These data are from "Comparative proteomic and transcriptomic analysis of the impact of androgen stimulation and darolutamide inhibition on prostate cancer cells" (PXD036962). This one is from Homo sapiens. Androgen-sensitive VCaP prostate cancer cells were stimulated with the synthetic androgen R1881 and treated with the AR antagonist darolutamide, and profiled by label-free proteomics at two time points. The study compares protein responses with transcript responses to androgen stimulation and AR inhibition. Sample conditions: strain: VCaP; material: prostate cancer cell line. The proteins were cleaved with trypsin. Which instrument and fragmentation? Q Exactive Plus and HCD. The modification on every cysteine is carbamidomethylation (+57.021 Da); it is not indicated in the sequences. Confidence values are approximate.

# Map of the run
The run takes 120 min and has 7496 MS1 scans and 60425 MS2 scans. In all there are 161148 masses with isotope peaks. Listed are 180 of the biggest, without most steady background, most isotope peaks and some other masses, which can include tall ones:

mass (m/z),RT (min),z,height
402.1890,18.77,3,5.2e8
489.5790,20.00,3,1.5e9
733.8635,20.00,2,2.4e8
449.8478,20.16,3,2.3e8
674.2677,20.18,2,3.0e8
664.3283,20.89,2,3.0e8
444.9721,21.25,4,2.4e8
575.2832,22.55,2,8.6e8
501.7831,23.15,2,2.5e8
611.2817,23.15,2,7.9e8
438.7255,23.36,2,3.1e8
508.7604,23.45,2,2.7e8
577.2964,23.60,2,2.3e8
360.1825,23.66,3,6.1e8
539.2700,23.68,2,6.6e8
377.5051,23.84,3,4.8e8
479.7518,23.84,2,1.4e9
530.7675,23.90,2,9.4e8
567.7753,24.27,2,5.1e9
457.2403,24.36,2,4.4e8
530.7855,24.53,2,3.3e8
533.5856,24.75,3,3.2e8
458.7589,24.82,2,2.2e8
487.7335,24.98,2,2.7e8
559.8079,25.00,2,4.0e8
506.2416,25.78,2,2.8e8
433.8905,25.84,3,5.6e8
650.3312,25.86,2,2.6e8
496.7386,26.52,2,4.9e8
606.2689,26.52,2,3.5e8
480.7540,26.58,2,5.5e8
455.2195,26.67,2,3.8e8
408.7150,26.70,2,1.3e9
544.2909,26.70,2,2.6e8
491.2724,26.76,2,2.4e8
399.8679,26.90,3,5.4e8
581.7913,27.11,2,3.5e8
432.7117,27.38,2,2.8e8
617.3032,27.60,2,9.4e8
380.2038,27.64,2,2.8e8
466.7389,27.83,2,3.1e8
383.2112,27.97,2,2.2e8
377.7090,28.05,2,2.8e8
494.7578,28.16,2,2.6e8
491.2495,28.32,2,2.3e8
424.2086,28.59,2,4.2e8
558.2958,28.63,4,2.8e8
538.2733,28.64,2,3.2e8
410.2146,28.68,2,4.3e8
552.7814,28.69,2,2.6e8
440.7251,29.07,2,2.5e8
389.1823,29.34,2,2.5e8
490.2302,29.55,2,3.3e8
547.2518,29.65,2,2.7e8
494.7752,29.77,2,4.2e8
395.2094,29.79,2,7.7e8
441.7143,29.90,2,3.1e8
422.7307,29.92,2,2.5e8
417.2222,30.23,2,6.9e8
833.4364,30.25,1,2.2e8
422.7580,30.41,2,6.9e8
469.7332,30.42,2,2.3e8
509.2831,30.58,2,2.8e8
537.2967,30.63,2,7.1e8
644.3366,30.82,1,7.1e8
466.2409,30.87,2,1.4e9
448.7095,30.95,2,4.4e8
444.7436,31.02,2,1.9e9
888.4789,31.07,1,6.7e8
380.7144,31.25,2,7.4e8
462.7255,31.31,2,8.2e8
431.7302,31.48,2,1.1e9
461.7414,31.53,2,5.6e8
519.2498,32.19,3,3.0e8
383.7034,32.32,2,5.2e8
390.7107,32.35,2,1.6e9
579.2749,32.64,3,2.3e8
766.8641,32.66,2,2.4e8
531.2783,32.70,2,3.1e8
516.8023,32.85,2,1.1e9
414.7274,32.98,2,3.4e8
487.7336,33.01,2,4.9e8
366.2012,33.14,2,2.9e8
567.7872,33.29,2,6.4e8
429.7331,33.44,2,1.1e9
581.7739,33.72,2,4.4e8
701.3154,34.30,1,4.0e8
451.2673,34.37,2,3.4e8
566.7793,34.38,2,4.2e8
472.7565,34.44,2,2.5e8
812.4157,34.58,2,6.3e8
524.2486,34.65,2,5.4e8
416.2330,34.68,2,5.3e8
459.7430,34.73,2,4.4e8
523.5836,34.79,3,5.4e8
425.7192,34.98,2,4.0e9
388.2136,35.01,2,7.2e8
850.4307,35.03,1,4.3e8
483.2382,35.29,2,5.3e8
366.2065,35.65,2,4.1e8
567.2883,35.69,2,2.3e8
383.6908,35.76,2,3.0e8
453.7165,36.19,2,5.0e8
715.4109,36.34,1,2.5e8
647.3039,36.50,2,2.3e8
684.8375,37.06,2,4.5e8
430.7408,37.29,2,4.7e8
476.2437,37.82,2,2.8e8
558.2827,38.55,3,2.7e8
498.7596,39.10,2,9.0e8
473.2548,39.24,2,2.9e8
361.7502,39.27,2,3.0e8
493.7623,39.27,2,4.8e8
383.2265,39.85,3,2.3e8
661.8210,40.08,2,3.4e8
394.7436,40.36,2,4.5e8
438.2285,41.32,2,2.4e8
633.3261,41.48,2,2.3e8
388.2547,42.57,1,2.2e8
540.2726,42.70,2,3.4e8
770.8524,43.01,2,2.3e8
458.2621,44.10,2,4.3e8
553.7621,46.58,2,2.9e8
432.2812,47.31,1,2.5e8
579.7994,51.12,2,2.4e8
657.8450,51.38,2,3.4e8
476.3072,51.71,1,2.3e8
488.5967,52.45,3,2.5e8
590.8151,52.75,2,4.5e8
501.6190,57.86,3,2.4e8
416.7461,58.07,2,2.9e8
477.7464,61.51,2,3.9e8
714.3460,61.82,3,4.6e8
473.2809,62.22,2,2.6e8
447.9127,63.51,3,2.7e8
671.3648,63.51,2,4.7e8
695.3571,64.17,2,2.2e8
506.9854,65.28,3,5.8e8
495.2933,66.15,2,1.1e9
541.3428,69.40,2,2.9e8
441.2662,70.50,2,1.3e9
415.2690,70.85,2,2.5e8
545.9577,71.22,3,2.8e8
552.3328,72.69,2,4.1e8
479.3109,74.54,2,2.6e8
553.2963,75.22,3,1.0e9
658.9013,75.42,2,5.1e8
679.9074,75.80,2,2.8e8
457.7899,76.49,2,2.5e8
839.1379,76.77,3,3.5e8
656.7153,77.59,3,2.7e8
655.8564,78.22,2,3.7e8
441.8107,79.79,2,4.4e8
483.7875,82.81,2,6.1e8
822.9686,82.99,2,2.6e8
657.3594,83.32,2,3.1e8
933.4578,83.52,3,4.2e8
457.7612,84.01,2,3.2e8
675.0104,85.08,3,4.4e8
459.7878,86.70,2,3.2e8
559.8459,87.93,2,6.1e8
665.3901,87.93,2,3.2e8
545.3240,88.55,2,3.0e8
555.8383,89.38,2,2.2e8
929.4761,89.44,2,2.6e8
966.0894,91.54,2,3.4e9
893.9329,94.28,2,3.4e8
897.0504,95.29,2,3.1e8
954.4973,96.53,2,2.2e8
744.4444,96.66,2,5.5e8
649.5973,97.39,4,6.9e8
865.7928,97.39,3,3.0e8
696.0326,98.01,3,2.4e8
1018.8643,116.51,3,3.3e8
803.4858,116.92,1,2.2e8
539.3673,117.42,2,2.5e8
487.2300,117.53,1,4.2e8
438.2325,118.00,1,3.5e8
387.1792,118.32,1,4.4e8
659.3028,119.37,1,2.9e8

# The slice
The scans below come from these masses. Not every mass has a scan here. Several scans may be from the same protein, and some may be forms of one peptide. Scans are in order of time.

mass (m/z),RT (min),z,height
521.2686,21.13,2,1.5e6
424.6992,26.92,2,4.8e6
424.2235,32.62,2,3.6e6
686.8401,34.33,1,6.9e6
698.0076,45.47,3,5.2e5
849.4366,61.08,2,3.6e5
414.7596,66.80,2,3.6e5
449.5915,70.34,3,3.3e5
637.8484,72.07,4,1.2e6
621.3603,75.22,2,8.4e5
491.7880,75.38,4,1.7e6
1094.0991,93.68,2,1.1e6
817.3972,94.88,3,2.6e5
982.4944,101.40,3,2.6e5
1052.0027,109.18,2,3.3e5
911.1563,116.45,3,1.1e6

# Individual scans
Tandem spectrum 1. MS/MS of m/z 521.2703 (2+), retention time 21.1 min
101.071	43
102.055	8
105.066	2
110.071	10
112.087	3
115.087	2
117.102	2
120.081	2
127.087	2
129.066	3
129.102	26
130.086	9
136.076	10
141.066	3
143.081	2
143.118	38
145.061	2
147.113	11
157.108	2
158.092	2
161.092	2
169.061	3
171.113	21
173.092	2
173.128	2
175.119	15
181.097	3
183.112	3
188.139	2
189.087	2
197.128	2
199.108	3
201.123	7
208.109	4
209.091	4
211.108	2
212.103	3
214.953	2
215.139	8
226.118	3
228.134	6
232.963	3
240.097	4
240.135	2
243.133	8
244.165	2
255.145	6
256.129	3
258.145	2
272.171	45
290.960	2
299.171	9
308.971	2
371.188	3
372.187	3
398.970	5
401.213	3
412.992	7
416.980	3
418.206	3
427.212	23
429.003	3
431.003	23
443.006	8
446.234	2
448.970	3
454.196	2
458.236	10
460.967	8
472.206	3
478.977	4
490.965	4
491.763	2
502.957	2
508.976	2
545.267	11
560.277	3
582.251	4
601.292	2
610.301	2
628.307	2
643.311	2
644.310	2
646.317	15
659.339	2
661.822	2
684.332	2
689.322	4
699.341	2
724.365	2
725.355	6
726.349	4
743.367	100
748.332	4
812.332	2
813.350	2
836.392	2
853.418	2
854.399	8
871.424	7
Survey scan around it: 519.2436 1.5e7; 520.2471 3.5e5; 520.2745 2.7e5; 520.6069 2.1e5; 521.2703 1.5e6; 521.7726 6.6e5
Match: AVQPTSGEPR (confident, 99%)
Protein: Talin-2 (TLN2, Q9Y4G6)
Fragment annotation:
101.071: imm. Q
102.055: imm. E
112.087: imm. R-17
143.118: a2
145.061: internal-SG
157.108: y1-18
158.092: y1-17
161.092: internal-TS-28
171.113: b2
175.119: y1
181.097: internal-PT-18
189.087: internal-TS
199.108: internal-PT
226.118: internal-QP
228.134: internal-VQ
255.145: y2-17
272.171: y2
299.171: b3
372.187: y7^2+
401.213: y3
427.212: y8-18^2+
458.236: y4
472.206: internal-PTSGE
545.267: y5
628.307: y6-18
646.317: y6
725.355: y7-18
743.367: y7
853.418: y8-18
854.399: y8-17
871.424: y8

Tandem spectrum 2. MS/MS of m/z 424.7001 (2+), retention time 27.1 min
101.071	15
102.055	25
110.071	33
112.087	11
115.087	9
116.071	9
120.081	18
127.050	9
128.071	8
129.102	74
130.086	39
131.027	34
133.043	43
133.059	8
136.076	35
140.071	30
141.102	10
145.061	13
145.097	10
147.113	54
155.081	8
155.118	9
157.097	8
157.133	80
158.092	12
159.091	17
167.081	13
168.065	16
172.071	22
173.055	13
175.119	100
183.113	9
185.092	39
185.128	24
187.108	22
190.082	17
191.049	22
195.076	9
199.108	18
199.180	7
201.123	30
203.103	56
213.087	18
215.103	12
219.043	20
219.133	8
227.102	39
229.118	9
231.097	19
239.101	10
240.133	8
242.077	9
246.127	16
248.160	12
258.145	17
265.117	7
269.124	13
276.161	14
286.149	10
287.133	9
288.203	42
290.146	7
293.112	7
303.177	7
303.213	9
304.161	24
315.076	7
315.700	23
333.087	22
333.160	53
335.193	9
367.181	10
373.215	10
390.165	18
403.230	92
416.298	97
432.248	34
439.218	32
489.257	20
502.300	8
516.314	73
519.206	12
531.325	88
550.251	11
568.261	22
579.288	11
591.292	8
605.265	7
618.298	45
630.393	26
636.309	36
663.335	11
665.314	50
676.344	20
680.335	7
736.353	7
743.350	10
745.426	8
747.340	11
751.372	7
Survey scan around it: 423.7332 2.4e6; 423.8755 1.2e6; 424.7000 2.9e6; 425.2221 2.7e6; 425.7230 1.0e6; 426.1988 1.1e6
Match: DGCIVER (confident, 99%)
Protein: ATP-binding cassette sub-family B member 6 (ABCB6, Q9NP58)
Fragment annotation:
102.055: imm. E
112.087: imm. R-17
133.043: imm. C(cam)
145.061: a2
158.092: y1-17
173.055: b2
175.119: y1
286.149: y2-18
287.133: y2-17
304.161: y2
315.076: b3-18
333.087: b3
403.230: y3
516.314: y4
676.344: y5
Apparently also in the isolation window: LAPEYEK (2+, m/z 425.22): y1 147.113, b2 185.128, y3 439.218, y4 568.261, y5 665.314, y6 736.353

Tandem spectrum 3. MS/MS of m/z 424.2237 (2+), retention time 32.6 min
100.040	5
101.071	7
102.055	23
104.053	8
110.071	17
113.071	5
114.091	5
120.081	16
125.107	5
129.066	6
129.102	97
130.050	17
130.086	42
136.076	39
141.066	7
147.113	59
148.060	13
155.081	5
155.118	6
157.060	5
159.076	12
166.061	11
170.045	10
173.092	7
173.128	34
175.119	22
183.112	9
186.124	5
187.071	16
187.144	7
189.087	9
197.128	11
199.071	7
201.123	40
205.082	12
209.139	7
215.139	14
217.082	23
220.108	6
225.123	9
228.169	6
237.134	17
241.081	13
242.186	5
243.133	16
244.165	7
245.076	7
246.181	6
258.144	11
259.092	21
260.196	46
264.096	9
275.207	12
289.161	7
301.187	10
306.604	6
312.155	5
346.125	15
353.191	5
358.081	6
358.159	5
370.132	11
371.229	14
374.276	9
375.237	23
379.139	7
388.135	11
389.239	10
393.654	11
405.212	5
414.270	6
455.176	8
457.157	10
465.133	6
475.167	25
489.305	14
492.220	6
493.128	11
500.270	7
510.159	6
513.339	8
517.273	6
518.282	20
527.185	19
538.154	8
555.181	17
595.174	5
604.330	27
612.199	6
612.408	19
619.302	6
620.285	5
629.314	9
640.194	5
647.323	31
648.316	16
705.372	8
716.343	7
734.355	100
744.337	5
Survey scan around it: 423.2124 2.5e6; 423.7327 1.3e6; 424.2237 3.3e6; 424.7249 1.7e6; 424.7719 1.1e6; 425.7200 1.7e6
Match: LSEEELK (possible, 50%) or ISEEEIK (possible, 50%)
These differ only by I and L, which have the same mass.
Protein: Protein piccolo (PCLO, Q9Y6V0) (or a close relative)
Fragment annotation (top candidate):
102.055: imm. E
129.102: y1-18
130.086: y1-17
147.113: y1
173.128: a2
183.112: b2-18
201.123: b2
242.186: y2-18
260.196: y2
312.155: b3-18
346.125: internal-SEE
371.229: y3-18
388.135: internal-EEE
389.239: y3
475.167: internal-SEEE
500.270: y4-18
518.282: y4
629.314: y5-18
647.323: y5
716.343: y6-18
734.355: y6

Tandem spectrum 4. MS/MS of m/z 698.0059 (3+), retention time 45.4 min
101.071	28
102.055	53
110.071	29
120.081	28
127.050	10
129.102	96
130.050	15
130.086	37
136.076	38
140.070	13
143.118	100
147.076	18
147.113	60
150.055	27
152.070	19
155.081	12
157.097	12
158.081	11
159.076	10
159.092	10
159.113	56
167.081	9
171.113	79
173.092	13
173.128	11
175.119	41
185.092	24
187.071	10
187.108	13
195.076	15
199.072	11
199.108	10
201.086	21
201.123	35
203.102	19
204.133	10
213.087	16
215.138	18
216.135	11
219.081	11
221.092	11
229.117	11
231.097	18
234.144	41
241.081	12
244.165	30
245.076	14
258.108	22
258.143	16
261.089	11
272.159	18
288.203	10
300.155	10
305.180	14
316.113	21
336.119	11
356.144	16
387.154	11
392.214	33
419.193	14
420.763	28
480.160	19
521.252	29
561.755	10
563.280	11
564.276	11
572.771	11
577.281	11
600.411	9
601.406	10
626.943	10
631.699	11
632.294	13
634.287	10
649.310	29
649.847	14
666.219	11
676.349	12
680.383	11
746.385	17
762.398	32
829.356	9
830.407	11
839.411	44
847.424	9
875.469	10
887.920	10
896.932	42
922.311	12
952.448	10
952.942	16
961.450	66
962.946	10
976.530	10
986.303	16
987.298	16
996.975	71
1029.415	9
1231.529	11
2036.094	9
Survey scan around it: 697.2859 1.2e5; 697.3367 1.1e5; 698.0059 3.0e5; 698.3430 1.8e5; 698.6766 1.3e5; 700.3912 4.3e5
Match: VAEDGETREETLLQESASK (confident, 99%)
Protein: Protein bicaudal D homolog 1 (BICD1, Q96G01)
Fragment annotation:
101.071: imm. Q
102.055: imm. E
129.102: y1-18
130.086: y1-17
143.118: a2
147.113: y1
171.113: b2
216.135: y2-18
234.144: y2
272.159: a3
300.155: b3
305.180: y3
316.113: internal-AED
392.214: y4
521.252: y5
632.294: y6-17
649.310: y6
746.385: y13^2+
762.398: y7
830.407: y15-18^2+
839.411: y15^2+
875.469: y8
887.920: y16-18^2+
896.932: y16^2+
952.448: y17-18^2+
952.942: y17-17^2+
961.450: y17^2+
976.530: y9
996.975: y18^2+

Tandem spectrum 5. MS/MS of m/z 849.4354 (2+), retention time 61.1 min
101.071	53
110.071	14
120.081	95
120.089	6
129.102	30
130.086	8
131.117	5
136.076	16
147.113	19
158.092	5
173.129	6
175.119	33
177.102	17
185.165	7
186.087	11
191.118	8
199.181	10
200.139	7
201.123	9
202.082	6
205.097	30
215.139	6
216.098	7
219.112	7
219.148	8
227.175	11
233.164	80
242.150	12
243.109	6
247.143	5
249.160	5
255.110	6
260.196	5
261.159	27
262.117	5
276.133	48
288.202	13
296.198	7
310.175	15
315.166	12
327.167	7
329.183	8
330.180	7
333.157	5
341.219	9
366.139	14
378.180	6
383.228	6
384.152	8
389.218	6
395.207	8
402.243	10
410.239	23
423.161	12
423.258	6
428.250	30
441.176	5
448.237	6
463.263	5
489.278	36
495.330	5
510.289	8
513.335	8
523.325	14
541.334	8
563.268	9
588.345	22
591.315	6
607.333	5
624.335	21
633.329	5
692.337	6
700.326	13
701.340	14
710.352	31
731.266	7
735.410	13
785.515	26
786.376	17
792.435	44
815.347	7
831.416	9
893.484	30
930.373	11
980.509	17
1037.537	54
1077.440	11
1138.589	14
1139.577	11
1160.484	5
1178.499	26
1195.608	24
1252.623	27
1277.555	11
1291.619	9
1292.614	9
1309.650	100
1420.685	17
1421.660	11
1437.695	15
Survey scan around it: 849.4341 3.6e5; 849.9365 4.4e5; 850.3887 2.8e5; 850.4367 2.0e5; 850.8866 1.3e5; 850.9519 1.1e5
Match: FLQGGGTGSTGFVSNLR (confident, 99%)
Protein: ATP-binding cassette sub-family B member 6 (ABCB6, Q9NP58)
Fragment annotation:
101.071: imm. Q
120.081: imm. F
158.092: y1-17
175.119: y1
177.102: internal-GF-28
186.087: internal-QG
202.082: internal-SN
205.097: internal-GF
216.098: internal-GGT
219.148: internal-FV-28
233.164: a2
242.150: internal-LQ
243.109: internal-QGG
247.143: internal-FV
261.159: b2
288.202: y2
315.166: internal-SNL
389.218: b3
402.243: y3
489.278: y4
588.345: y5
710.352: y15-18^2+
735.410: y6
792.435: y7
893.484: y8
980.509: y9
1037.537: y10
1138.589: y11
1195.608: y12
1252.623: y13
1292.614: y14-17
1309.650: y14
1420.685: y15-17
1437.695: y15

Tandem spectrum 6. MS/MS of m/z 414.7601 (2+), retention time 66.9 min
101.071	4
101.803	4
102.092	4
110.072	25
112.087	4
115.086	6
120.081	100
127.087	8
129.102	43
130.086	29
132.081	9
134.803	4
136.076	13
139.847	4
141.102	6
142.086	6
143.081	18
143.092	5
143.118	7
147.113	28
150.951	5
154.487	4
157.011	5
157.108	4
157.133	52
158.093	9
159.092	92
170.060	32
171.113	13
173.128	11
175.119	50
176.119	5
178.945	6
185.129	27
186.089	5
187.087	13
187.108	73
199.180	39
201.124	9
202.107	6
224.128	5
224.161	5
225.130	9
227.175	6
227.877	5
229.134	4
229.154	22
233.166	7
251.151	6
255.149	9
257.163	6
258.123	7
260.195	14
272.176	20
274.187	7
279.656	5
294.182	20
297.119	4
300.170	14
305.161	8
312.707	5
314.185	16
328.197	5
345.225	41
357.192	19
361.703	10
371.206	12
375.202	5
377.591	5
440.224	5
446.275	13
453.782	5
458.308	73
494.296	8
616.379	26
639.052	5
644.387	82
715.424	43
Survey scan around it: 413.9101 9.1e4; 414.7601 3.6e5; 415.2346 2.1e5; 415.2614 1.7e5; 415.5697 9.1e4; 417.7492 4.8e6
Match: LAWLAVR (confident, 99%)
Protein: Chondroitin sulfate glucuronyltransferase (CHPF2, Q9P2E5)
Fragment annotation:
112.087: imm. R-17
157.108: y1-18
157.133: a2
158.093: y1-17
159.092: imm. W
175.119: y1
185.129: b2
257.163: y2-17
274.187: y2
314.185: y5-17^2+
328.197: y3-17
345.225: y3
371.206: b3
458.308: y4
644.387: y5
715.424: y6

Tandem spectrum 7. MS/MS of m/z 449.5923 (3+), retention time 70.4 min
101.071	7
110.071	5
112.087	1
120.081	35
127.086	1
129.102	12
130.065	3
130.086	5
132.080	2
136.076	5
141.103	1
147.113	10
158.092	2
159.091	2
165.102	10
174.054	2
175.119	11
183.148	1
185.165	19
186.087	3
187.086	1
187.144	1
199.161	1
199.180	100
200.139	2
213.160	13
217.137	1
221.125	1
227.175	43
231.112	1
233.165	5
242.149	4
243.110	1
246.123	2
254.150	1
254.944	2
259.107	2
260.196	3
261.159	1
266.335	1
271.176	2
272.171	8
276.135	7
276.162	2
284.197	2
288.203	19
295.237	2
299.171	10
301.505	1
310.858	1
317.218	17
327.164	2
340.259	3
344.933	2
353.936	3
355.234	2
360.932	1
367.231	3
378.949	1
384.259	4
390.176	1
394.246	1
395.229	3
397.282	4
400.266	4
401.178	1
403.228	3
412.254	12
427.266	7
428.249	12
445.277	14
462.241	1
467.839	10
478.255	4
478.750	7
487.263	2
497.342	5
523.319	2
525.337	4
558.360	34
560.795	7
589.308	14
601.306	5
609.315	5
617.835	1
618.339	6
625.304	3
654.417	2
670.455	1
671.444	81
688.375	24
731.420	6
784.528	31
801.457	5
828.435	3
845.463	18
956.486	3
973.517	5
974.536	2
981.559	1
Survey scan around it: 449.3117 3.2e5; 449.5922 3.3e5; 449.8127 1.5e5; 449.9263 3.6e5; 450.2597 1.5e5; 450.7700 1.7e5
Match: LLFQNLW[Dioxidation]KPR (probable, 90%)
Protein: Eukaryotic translation initiation factor 4E type 2 (EIF4E2, O60573)
Fragment annotation:
101.071: imm. Q
112.087: imm. R-17
120.081: imm. F
158.092: y1-17
159.091: imm. W
175.119: y1
199.180: a2
227.175: b2
272.171: y2
390.176: internal-FQN
400.266: y3
478.750: y7-17^2+
487.263: y7^2+
560.795: y8^2+
601.306: y4-17
618.339: y4
731.420: y5
828.435: y6-17
845.463: y6
956.486: y7-17
973.517: y7

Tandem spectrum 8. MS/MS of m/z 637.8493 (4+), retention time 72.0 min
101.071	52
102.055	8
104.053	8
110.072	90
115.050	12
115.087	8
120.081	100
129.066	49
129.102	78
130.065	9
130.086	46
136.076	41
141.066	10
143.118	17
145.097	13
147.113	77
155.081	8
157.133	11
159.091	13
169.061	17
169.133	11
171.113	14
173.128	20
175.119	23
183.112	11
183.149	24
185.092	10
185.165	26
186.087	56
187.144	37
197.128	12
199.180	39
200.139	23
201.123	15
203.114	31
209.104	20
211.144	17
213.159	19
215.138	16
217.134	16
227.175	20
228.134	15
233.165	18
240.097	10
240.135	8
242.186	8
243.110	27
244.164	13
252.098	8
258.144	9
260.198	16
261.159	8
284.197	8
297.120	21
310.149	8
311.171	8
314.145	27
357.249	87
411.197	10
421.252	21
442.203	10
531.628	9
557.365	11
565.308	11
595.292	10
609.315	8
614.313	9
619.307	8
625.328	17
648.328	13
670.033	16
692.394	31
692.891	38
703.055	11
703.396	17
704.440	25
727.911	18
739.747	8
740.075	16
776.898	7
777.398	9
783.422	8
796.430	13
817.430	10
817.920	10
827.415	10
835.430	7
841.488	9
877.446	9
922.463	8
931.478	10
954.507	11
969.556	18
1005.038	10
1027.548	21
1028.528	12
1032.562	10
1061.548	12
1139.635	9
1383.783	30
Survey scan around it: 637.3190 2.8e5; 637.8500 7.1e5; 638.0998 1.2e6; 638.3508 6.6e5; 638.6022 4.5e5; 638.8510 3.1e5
Match: AGGQQVTLTTHAPFGLGAHFTVPLK (confident, 99%)
Protein: Transmembrane protein 223 (TMEM223, A0PJW6)
Fragment annotation:
101.071: a2
110.072: imm. H
115.050: internal-GG
120.081: imm. F
129.066: b2
129.102: y1-18
130.086: y1-17
143.118: internal-GL-28
147.113: y1
169.133: internal-VP-28
171.113: internal-GL
173.128: internal-VT-28
183.112: internal-VT-18
183.149: internal-PL-28
186.087: b3
187.144: internal-TL-28
197.128: internal-VP
200.139: internal-QV-28
201.123: internal-VT
209.104: internal-HA
211.144: internal-PL
215.138: internal-TL
228.134: internal-QV
242.186: y2-18
243.110: internal-GGQ
260.198: y2
297.120: b4-17
310.149: internal-THA
314.145: b4
357.249: y3
411.197: internal-TTHA
421.252: y7^2+
442.203: b5
557.365: y5
670.033: y19^3+
692.394: y13^2+
692.891: y13^2+ iso1
703.055: y20^3+
703.396: y20^3+ iso1
704.440: y6
727.911: y14^2+
796.430: y15^2+
841.488: y7
969.556: y9
1139.635: y11
1383.783: y13

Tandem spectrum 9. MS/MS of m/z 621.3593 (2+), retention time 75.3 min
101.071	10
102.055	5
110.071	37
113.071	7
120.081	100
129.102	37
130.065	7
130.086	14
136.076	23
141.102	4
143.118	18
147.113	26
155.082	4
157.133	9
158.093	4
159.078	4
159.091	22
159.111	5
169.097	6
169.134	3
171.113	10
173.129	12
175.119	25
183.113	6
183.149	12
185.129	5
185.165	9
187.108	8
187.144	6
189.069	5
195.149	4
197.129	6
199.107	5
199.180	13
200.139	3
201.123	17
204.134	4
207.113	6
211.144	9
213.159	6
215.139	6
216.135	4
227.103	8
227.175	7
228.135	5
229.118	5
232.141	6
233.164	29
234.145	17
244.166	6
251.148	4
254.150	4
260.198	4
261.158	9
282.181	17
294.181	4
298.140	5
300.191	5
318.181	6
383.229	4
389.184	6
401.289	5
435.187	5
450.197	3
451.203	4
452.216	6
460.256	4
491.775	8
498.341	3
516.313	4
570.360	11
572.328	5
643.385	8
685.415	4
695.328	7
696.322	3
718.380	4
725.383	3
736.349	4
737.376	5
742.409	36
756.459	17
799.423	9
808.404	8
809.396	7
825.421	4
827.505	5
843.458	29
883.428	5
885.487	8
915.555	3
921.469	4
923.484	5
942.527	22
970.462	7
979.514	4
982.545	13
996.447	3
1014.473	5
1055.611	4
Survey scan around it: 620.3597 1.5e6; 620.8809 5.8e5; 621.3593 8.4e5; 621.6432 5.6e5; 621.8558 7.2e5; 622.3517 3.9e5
Match: VSIVTPEDILR (confident, 99%)
Protein: Ubiquitin carboxyl-terminal hydrolase 14 (USP14, P54578)
Fragment annotation:
102.055: imm. E
158.093: y1-17
159.111: a2
169.097: b2-18
175.119: y1
187.108: b2
282.181: b3-18
300.191: b3
401.289: y3
516.313: y4
725.383: y6-17
742.409: y6
843.458: y7
942.527: y8
1055.611: y9

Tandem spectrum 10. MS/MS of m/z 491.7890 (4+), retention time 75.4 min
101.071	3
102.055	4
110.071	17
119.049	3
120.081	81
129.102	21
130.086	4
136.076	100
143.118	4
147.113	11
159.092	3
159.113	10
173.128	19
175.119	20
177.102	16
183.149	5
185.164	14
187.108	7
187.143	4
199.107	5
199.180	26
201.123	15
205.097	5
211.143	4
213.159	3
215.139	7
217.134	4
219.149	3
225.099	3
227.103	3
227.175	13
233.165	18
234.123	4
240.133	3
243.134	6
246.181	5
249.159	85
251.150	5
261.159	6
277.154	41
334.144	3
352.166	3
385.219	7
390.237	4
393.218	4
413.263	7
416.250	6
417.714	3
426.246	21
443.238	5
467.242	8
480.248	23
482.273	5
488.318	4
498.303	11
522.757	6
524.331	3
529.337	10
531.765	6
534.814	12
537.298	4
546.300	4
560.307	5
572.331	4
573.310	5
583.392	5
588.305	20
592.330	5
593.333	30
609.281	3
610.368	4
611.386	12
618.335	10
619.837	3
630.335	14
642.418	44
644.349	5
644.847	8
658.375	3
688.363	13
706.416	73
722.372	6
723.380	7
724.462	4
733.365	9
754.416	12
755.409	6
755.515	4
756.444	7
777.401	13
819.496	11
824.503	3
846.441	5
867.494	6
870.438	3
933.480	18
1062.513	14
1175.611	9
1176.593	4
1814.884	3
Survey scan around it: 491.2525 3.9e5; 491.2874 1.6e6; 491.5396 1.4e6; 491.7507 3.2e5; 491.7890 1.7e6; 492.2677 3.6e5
Match: RVELLIFSHLHELSLR selected as M+2 (confident, 99%)
Protein: ATP-binding cassette sub-family B member 6 (ABCB6, Q9NP58)
Fragment annotation:
102.055: imm. E
110.071: imm. H
120.081: b2-17^2+
175.119: y1
385.219: b3
488.318: y4
498.303: b4
537.298: y9-18^2+
546.300: y9^2+
583.392: a5
611.386: b5
619.837: y10^2+
724.462: b6
754.416: y6
867.494: y7

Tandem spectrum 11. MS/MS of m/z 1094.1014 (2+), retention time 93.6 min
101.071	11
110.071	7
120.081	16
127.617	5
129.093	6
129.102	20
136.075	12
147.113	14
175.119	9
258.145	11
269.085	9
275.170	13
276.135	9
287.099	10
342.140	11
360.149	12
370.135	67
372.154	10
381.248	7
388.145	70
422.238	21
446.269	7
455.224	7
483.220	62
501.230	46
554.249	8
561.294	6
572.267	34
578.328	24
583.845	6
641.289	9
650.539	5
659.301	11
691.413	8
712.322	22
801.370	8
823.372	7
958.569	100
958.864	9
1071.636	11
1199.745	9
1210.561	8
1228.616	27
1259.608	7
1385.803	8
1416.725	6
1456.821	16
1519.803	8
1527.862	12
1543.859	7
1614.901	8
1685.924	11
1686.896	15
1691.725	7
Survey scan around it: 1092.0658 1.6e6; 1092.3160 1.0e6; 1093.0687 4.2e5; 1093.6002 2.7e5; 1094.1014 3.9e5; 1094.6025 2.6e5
Match: KELENLAAMDLELQKIAEK selected as M+1 (possible, 50%)
Protein: Secretogranin-1 (CHGB, P05060), if the peptide is right
Fragment annotation:
101.071: imm. Q
129.102: y1-18
147.113: y1
258.145: b2
958.569: y8
1071.636: y9
1228.616: b11
1686.896: y15

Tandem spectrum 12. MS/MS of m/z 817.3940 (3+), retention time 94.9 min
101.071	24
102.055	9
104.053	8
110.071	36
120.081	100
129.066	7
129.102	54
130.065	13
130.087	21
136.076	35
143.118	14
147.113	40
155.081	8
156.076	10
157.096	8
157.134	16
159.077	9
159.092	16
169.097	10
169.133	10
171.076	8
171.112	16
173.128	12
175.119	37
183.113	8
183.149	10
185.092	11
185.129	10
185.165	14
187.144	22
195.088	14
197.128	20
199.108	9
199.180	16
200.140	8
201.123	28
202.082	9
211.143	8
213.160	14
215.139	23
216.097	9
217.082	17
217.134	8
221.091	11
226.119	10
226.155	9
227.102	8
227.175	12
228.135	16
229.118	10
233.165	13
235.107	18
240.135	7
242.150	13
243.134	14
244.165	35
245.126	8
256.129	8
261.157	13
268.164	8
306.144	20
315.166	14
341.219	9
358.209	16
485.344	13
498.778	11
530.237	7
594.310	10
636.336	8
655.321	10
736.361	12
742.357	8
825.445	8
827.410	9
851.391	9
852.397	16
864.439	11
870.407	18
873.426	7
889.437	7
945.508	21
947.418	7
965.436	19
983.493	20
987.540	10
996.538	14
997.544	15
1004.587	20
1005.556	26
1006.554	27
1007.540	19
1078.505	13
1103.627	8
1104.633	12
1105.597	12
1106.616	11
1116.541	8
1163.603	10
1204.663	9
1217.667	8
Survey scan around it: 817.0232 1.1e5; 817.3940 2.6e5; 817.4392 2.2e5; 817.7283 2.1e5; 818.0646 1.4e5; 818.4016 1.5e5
Match: GHFAELSQLLEM[Oxidation]LNDSQYNPK (confident, 99%)
Protein: ATP-dependent RNA helicase DDX24 (DDX24, Q9GZR7)
Fragment annotation:
101.071: imm. Q
102.055: imm. E
104.053: imm. M
110.071: imm. H
120.081: imm. F
129.102: y1-18
130.087: y1-17
136.076: imm. Y
147.113: y1
195.088: b2
226.155: y2-18
244.165: y2
358.209: y3
655.321: b6
736.361: y6
742.357: b7
851.391: y7
852.397: b8-18
870.407: b8
889.437: y15-18^2+
947.418: y8-18
965.436: y8
983.493: b9
1078.505: y9

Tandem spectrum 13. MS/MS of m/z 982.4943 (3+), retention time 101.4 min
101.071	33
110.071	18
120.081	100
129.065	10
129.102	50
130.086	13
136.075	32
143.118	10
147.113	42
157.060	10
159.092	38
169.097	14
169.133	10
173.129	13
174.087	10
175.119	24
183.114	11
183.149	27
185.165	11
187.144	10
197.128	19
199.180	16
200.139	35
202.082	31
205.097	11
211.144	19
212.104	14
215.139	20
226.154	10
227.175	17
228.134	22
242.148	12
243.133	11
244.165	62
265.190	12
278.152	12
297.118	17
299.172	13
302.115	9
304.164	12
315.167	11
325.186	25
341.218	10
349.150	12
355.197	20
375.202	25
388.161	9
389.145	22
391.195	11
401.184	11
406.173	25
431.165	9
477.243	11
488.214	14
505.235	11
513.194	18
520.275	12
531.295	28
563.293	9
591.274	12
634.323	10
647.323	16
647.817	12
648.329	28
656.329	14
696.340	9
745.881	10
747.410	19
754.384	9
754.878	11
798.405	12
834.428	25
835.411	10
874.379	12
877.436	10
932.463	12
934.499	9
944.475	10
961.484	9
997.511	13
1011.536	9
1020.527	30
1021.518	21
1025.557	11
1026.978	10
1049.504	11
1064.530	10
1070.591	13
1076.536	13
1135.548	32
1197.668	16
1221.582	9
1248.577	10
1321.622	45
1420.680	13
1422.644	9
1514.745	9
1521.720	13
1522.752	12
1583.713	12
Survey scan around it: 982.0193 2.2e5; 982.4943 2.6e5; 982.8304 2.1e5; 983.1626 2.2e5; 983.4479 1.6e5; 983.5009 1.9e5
Match: EGQDTQSKPLNLLTVWDWSVQFEPK (confident, 99%)
Protein: Myotubularin-related protein 12 (MTMR12, Q9C0I1)
Fragment annotation:
101.071: imm. Q
120.081: imm. F
129.102: y1-18
130.086: y1-17
147.113: y1
159.092: imm. W
226.154: y2-18
244.165: y2
297.118: b3-18
315.167: internal-SVQ
325.186: internal-PLN
341.218: internal-LNL
355.197: y3-18
375.202: internal-VQF
389.145: internal-DWS
401.184: internal-VWD
488.214: internal-DWSV
513.194: b5-18
520.275: y4
591.274: b11-17^2+
647.323: b12-18^2+
647.817: b12-17^2+
648.329: y5
656.329: b12^2+
747.410: y6
754.384: b14-18^2+
754.878: b14-17^2+
834.428: y7
874.379: b8
1020.527: y8
1135.548: y9
1321.622: y10
1420.680: y11
1521.720: y12

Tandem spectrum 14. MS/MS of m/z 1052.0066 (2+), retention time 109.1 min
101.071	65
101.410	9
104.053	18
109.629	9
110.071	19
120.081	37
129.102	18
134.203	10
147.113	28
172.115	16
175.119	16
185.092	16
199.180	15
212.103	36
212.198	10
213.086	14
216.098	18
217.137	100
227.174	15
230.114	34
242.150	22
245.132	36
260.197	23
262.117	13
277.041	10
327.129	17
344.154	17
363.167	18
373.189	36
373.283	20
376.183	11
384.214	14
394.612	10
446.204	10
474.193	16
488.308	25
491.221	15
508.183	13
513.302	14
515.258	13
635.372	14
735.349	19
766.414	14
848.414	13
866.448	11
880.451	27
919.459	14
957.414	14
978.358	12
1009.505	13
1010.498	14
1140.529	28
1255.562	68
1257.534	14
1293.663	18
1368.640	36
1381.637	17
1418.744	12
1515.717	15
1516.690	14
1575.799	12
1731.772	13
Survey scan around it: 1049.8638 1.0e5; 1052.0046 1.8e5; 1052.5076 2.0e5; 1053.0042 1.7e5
Match: MIQTNFIDMENMFDLLK (confident, 99%)
Protein: ATP-binding cassette sub-family B member 6 (ABCB6, Q9NP58)
Fragment annotation:
101.071: imm. Q
104.053: imm. M
120.081: imm. F
129.102: y1-18
147.113: y1
199.180: internal-LL-28
212.103: internal-QT-18
216.098: internal-TN
217.137: a2
227.174: internal-LL
230.114: internal-QT
242.150: internal-IQ
245.132: b2
260.197: y2
262.117: internal-NF
344.154: internal-QTN
363.167: internal-TNF
373.189: b3
373.283: y3
376.183: internal-FID
488.308: y4
491.221: internal-QTNF
508.183: internal-NMFD
635.372: y5
735.349: b6
766.414: y6
880.451: y7
1009.505: y8
1140.529: y9
1255.562: y10
1368.640: y11
1515.717: y12

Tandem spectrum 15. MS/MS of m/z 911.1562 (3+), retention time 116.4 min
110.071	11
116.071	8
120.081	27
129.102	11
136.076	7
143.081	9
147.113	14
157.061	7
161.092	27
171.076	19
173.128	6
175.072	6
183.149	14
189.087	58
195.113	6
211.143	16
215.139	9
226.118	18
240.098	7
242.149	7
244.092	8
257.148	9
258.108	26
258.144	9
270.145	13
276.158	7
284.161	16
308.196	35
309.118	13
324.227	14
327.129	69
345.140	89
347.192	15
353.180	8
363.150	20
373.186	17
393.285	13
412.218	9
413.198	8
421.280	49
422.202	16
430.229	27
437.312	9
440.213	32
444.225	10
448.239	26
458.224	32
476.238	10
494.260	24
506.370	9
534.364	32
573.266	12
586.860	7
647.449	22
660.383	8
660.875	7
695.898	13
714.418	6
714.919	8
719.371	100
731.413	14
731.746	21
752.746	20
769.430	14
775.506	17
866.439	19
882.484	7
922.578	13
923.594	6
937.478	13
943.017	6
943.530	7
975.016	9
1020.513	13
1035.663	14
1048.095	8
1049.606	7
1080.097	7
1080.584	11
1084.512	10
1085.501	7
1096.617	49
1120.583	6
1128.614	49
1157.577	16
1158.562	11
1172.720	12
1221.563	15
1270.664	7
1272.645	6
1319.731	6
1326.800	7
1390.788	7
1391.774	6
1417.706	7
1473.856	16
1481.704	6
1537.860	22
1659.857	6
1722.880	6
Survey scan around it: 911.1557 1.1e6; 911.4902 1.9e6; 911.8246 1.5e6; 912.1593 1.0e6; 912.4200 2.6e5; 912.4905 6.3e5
Match: TSSSIPPIILLQFLHM[Oxidation]AFPQFAEK (confident, 99%)
Protein: Ubiquitin carboxyl-terminal hydrolase 14 (USP14, P54578)
Fragment annotation:
110.071: imm. H
120.081: imm. F
129.102: y1-18
147.113: y1
161.092: a2
171.076: b2-18
189.087: b2
258.108: b3-18
258.144: y2-18
276.158: y2
308.196: internal-IPP
324.227: internal-PII
345.140: b4-18
347.192: y3
363.150: b4
373.186: internal-FPQ
421.280: internal-IPPI
437.312: internal-PIIL
444.225: internal-AFPQ
448.239: a5
458.224: b5-18
476.238: b5
494.260: y4
534.364: internal-PPIIL
573.266: internal-PQFAE
647.449: internal-PPIILL
719.371: y6
866.439: y7
937.478: y8
943.017: y16-64^2+
975.016: y16^2+
1020.513: y9-64
1048.095: y18-64^2+
1080.097: y18^2+
1084.512: y9
1096.617: y19-64^2+
1128.614: y19^2+
1157.577: y10-64
1221.563: y10
1270.664: y11-64

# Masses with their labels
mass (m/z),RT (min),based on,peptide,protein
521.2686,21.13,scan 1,AVQPTSGEPR,TLN2
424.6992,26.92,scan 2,DGCIVER,ABCB6
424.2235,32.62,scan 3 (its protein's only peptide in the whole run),LSEEELK (I or L uncertain),PCLO (or a close relative) (rests on one peptide)
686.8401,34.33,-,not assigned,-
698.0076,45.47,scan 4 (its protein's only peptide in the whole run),VAEDGETREETLLQESASK,BICD1 (rests on one peptide)
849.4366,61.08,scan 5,FLQGGGTGSTGFVSNLR,ABCB6
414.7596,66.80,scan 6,LAWLAVR,CHPF2
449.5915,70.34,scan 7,LLFQNLW[Dioxidation]KPR,EIF4E2
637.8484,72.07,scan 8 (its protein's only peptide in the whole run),AGGQQVTLTTHAPFGLGAHFTVPLK,TMEM223 (rests on one peptide)
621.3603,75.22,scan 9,VSIVTPEDILR,USP14
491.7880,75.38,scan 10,RVELLIFSHLHELSLR selected as M+2,ABCB6
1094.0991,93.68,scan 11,KELENLAAMDLELQKIAEK selected as M+1 (only a guess),"CHGB, if the peptide is right"
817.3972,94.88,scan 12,GHFAELSQLLEM[Oxidation]LNDSQYNPK,DDX24
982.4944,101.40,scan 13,EGQDTQSKPLNLLTVWDWSVQFEPK,MTMR12
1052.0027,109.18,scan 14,MIQTNFIDMENMFDLLK,ABCB6
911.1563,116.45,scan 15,TSSSIPPIILLQFLHM[Oxidation]AFPQFAEK,USP14

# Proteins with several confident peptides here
- Scans 2, 5, 10 and 14: 4 peptides of ATP-binding cassette sub-family B member 6 (ABCB6, Q9NP58). These scans cover residues 314-330, 344-359, 553-569 and 799-805 of its 842 residues.
- Scans 9 and 15: 2 peptides of Ubiquitin carboxyl-terminal hydrolase 14 (USP14, P54578). These scans cover residues 166-189 and 455-465 of its 494 residues.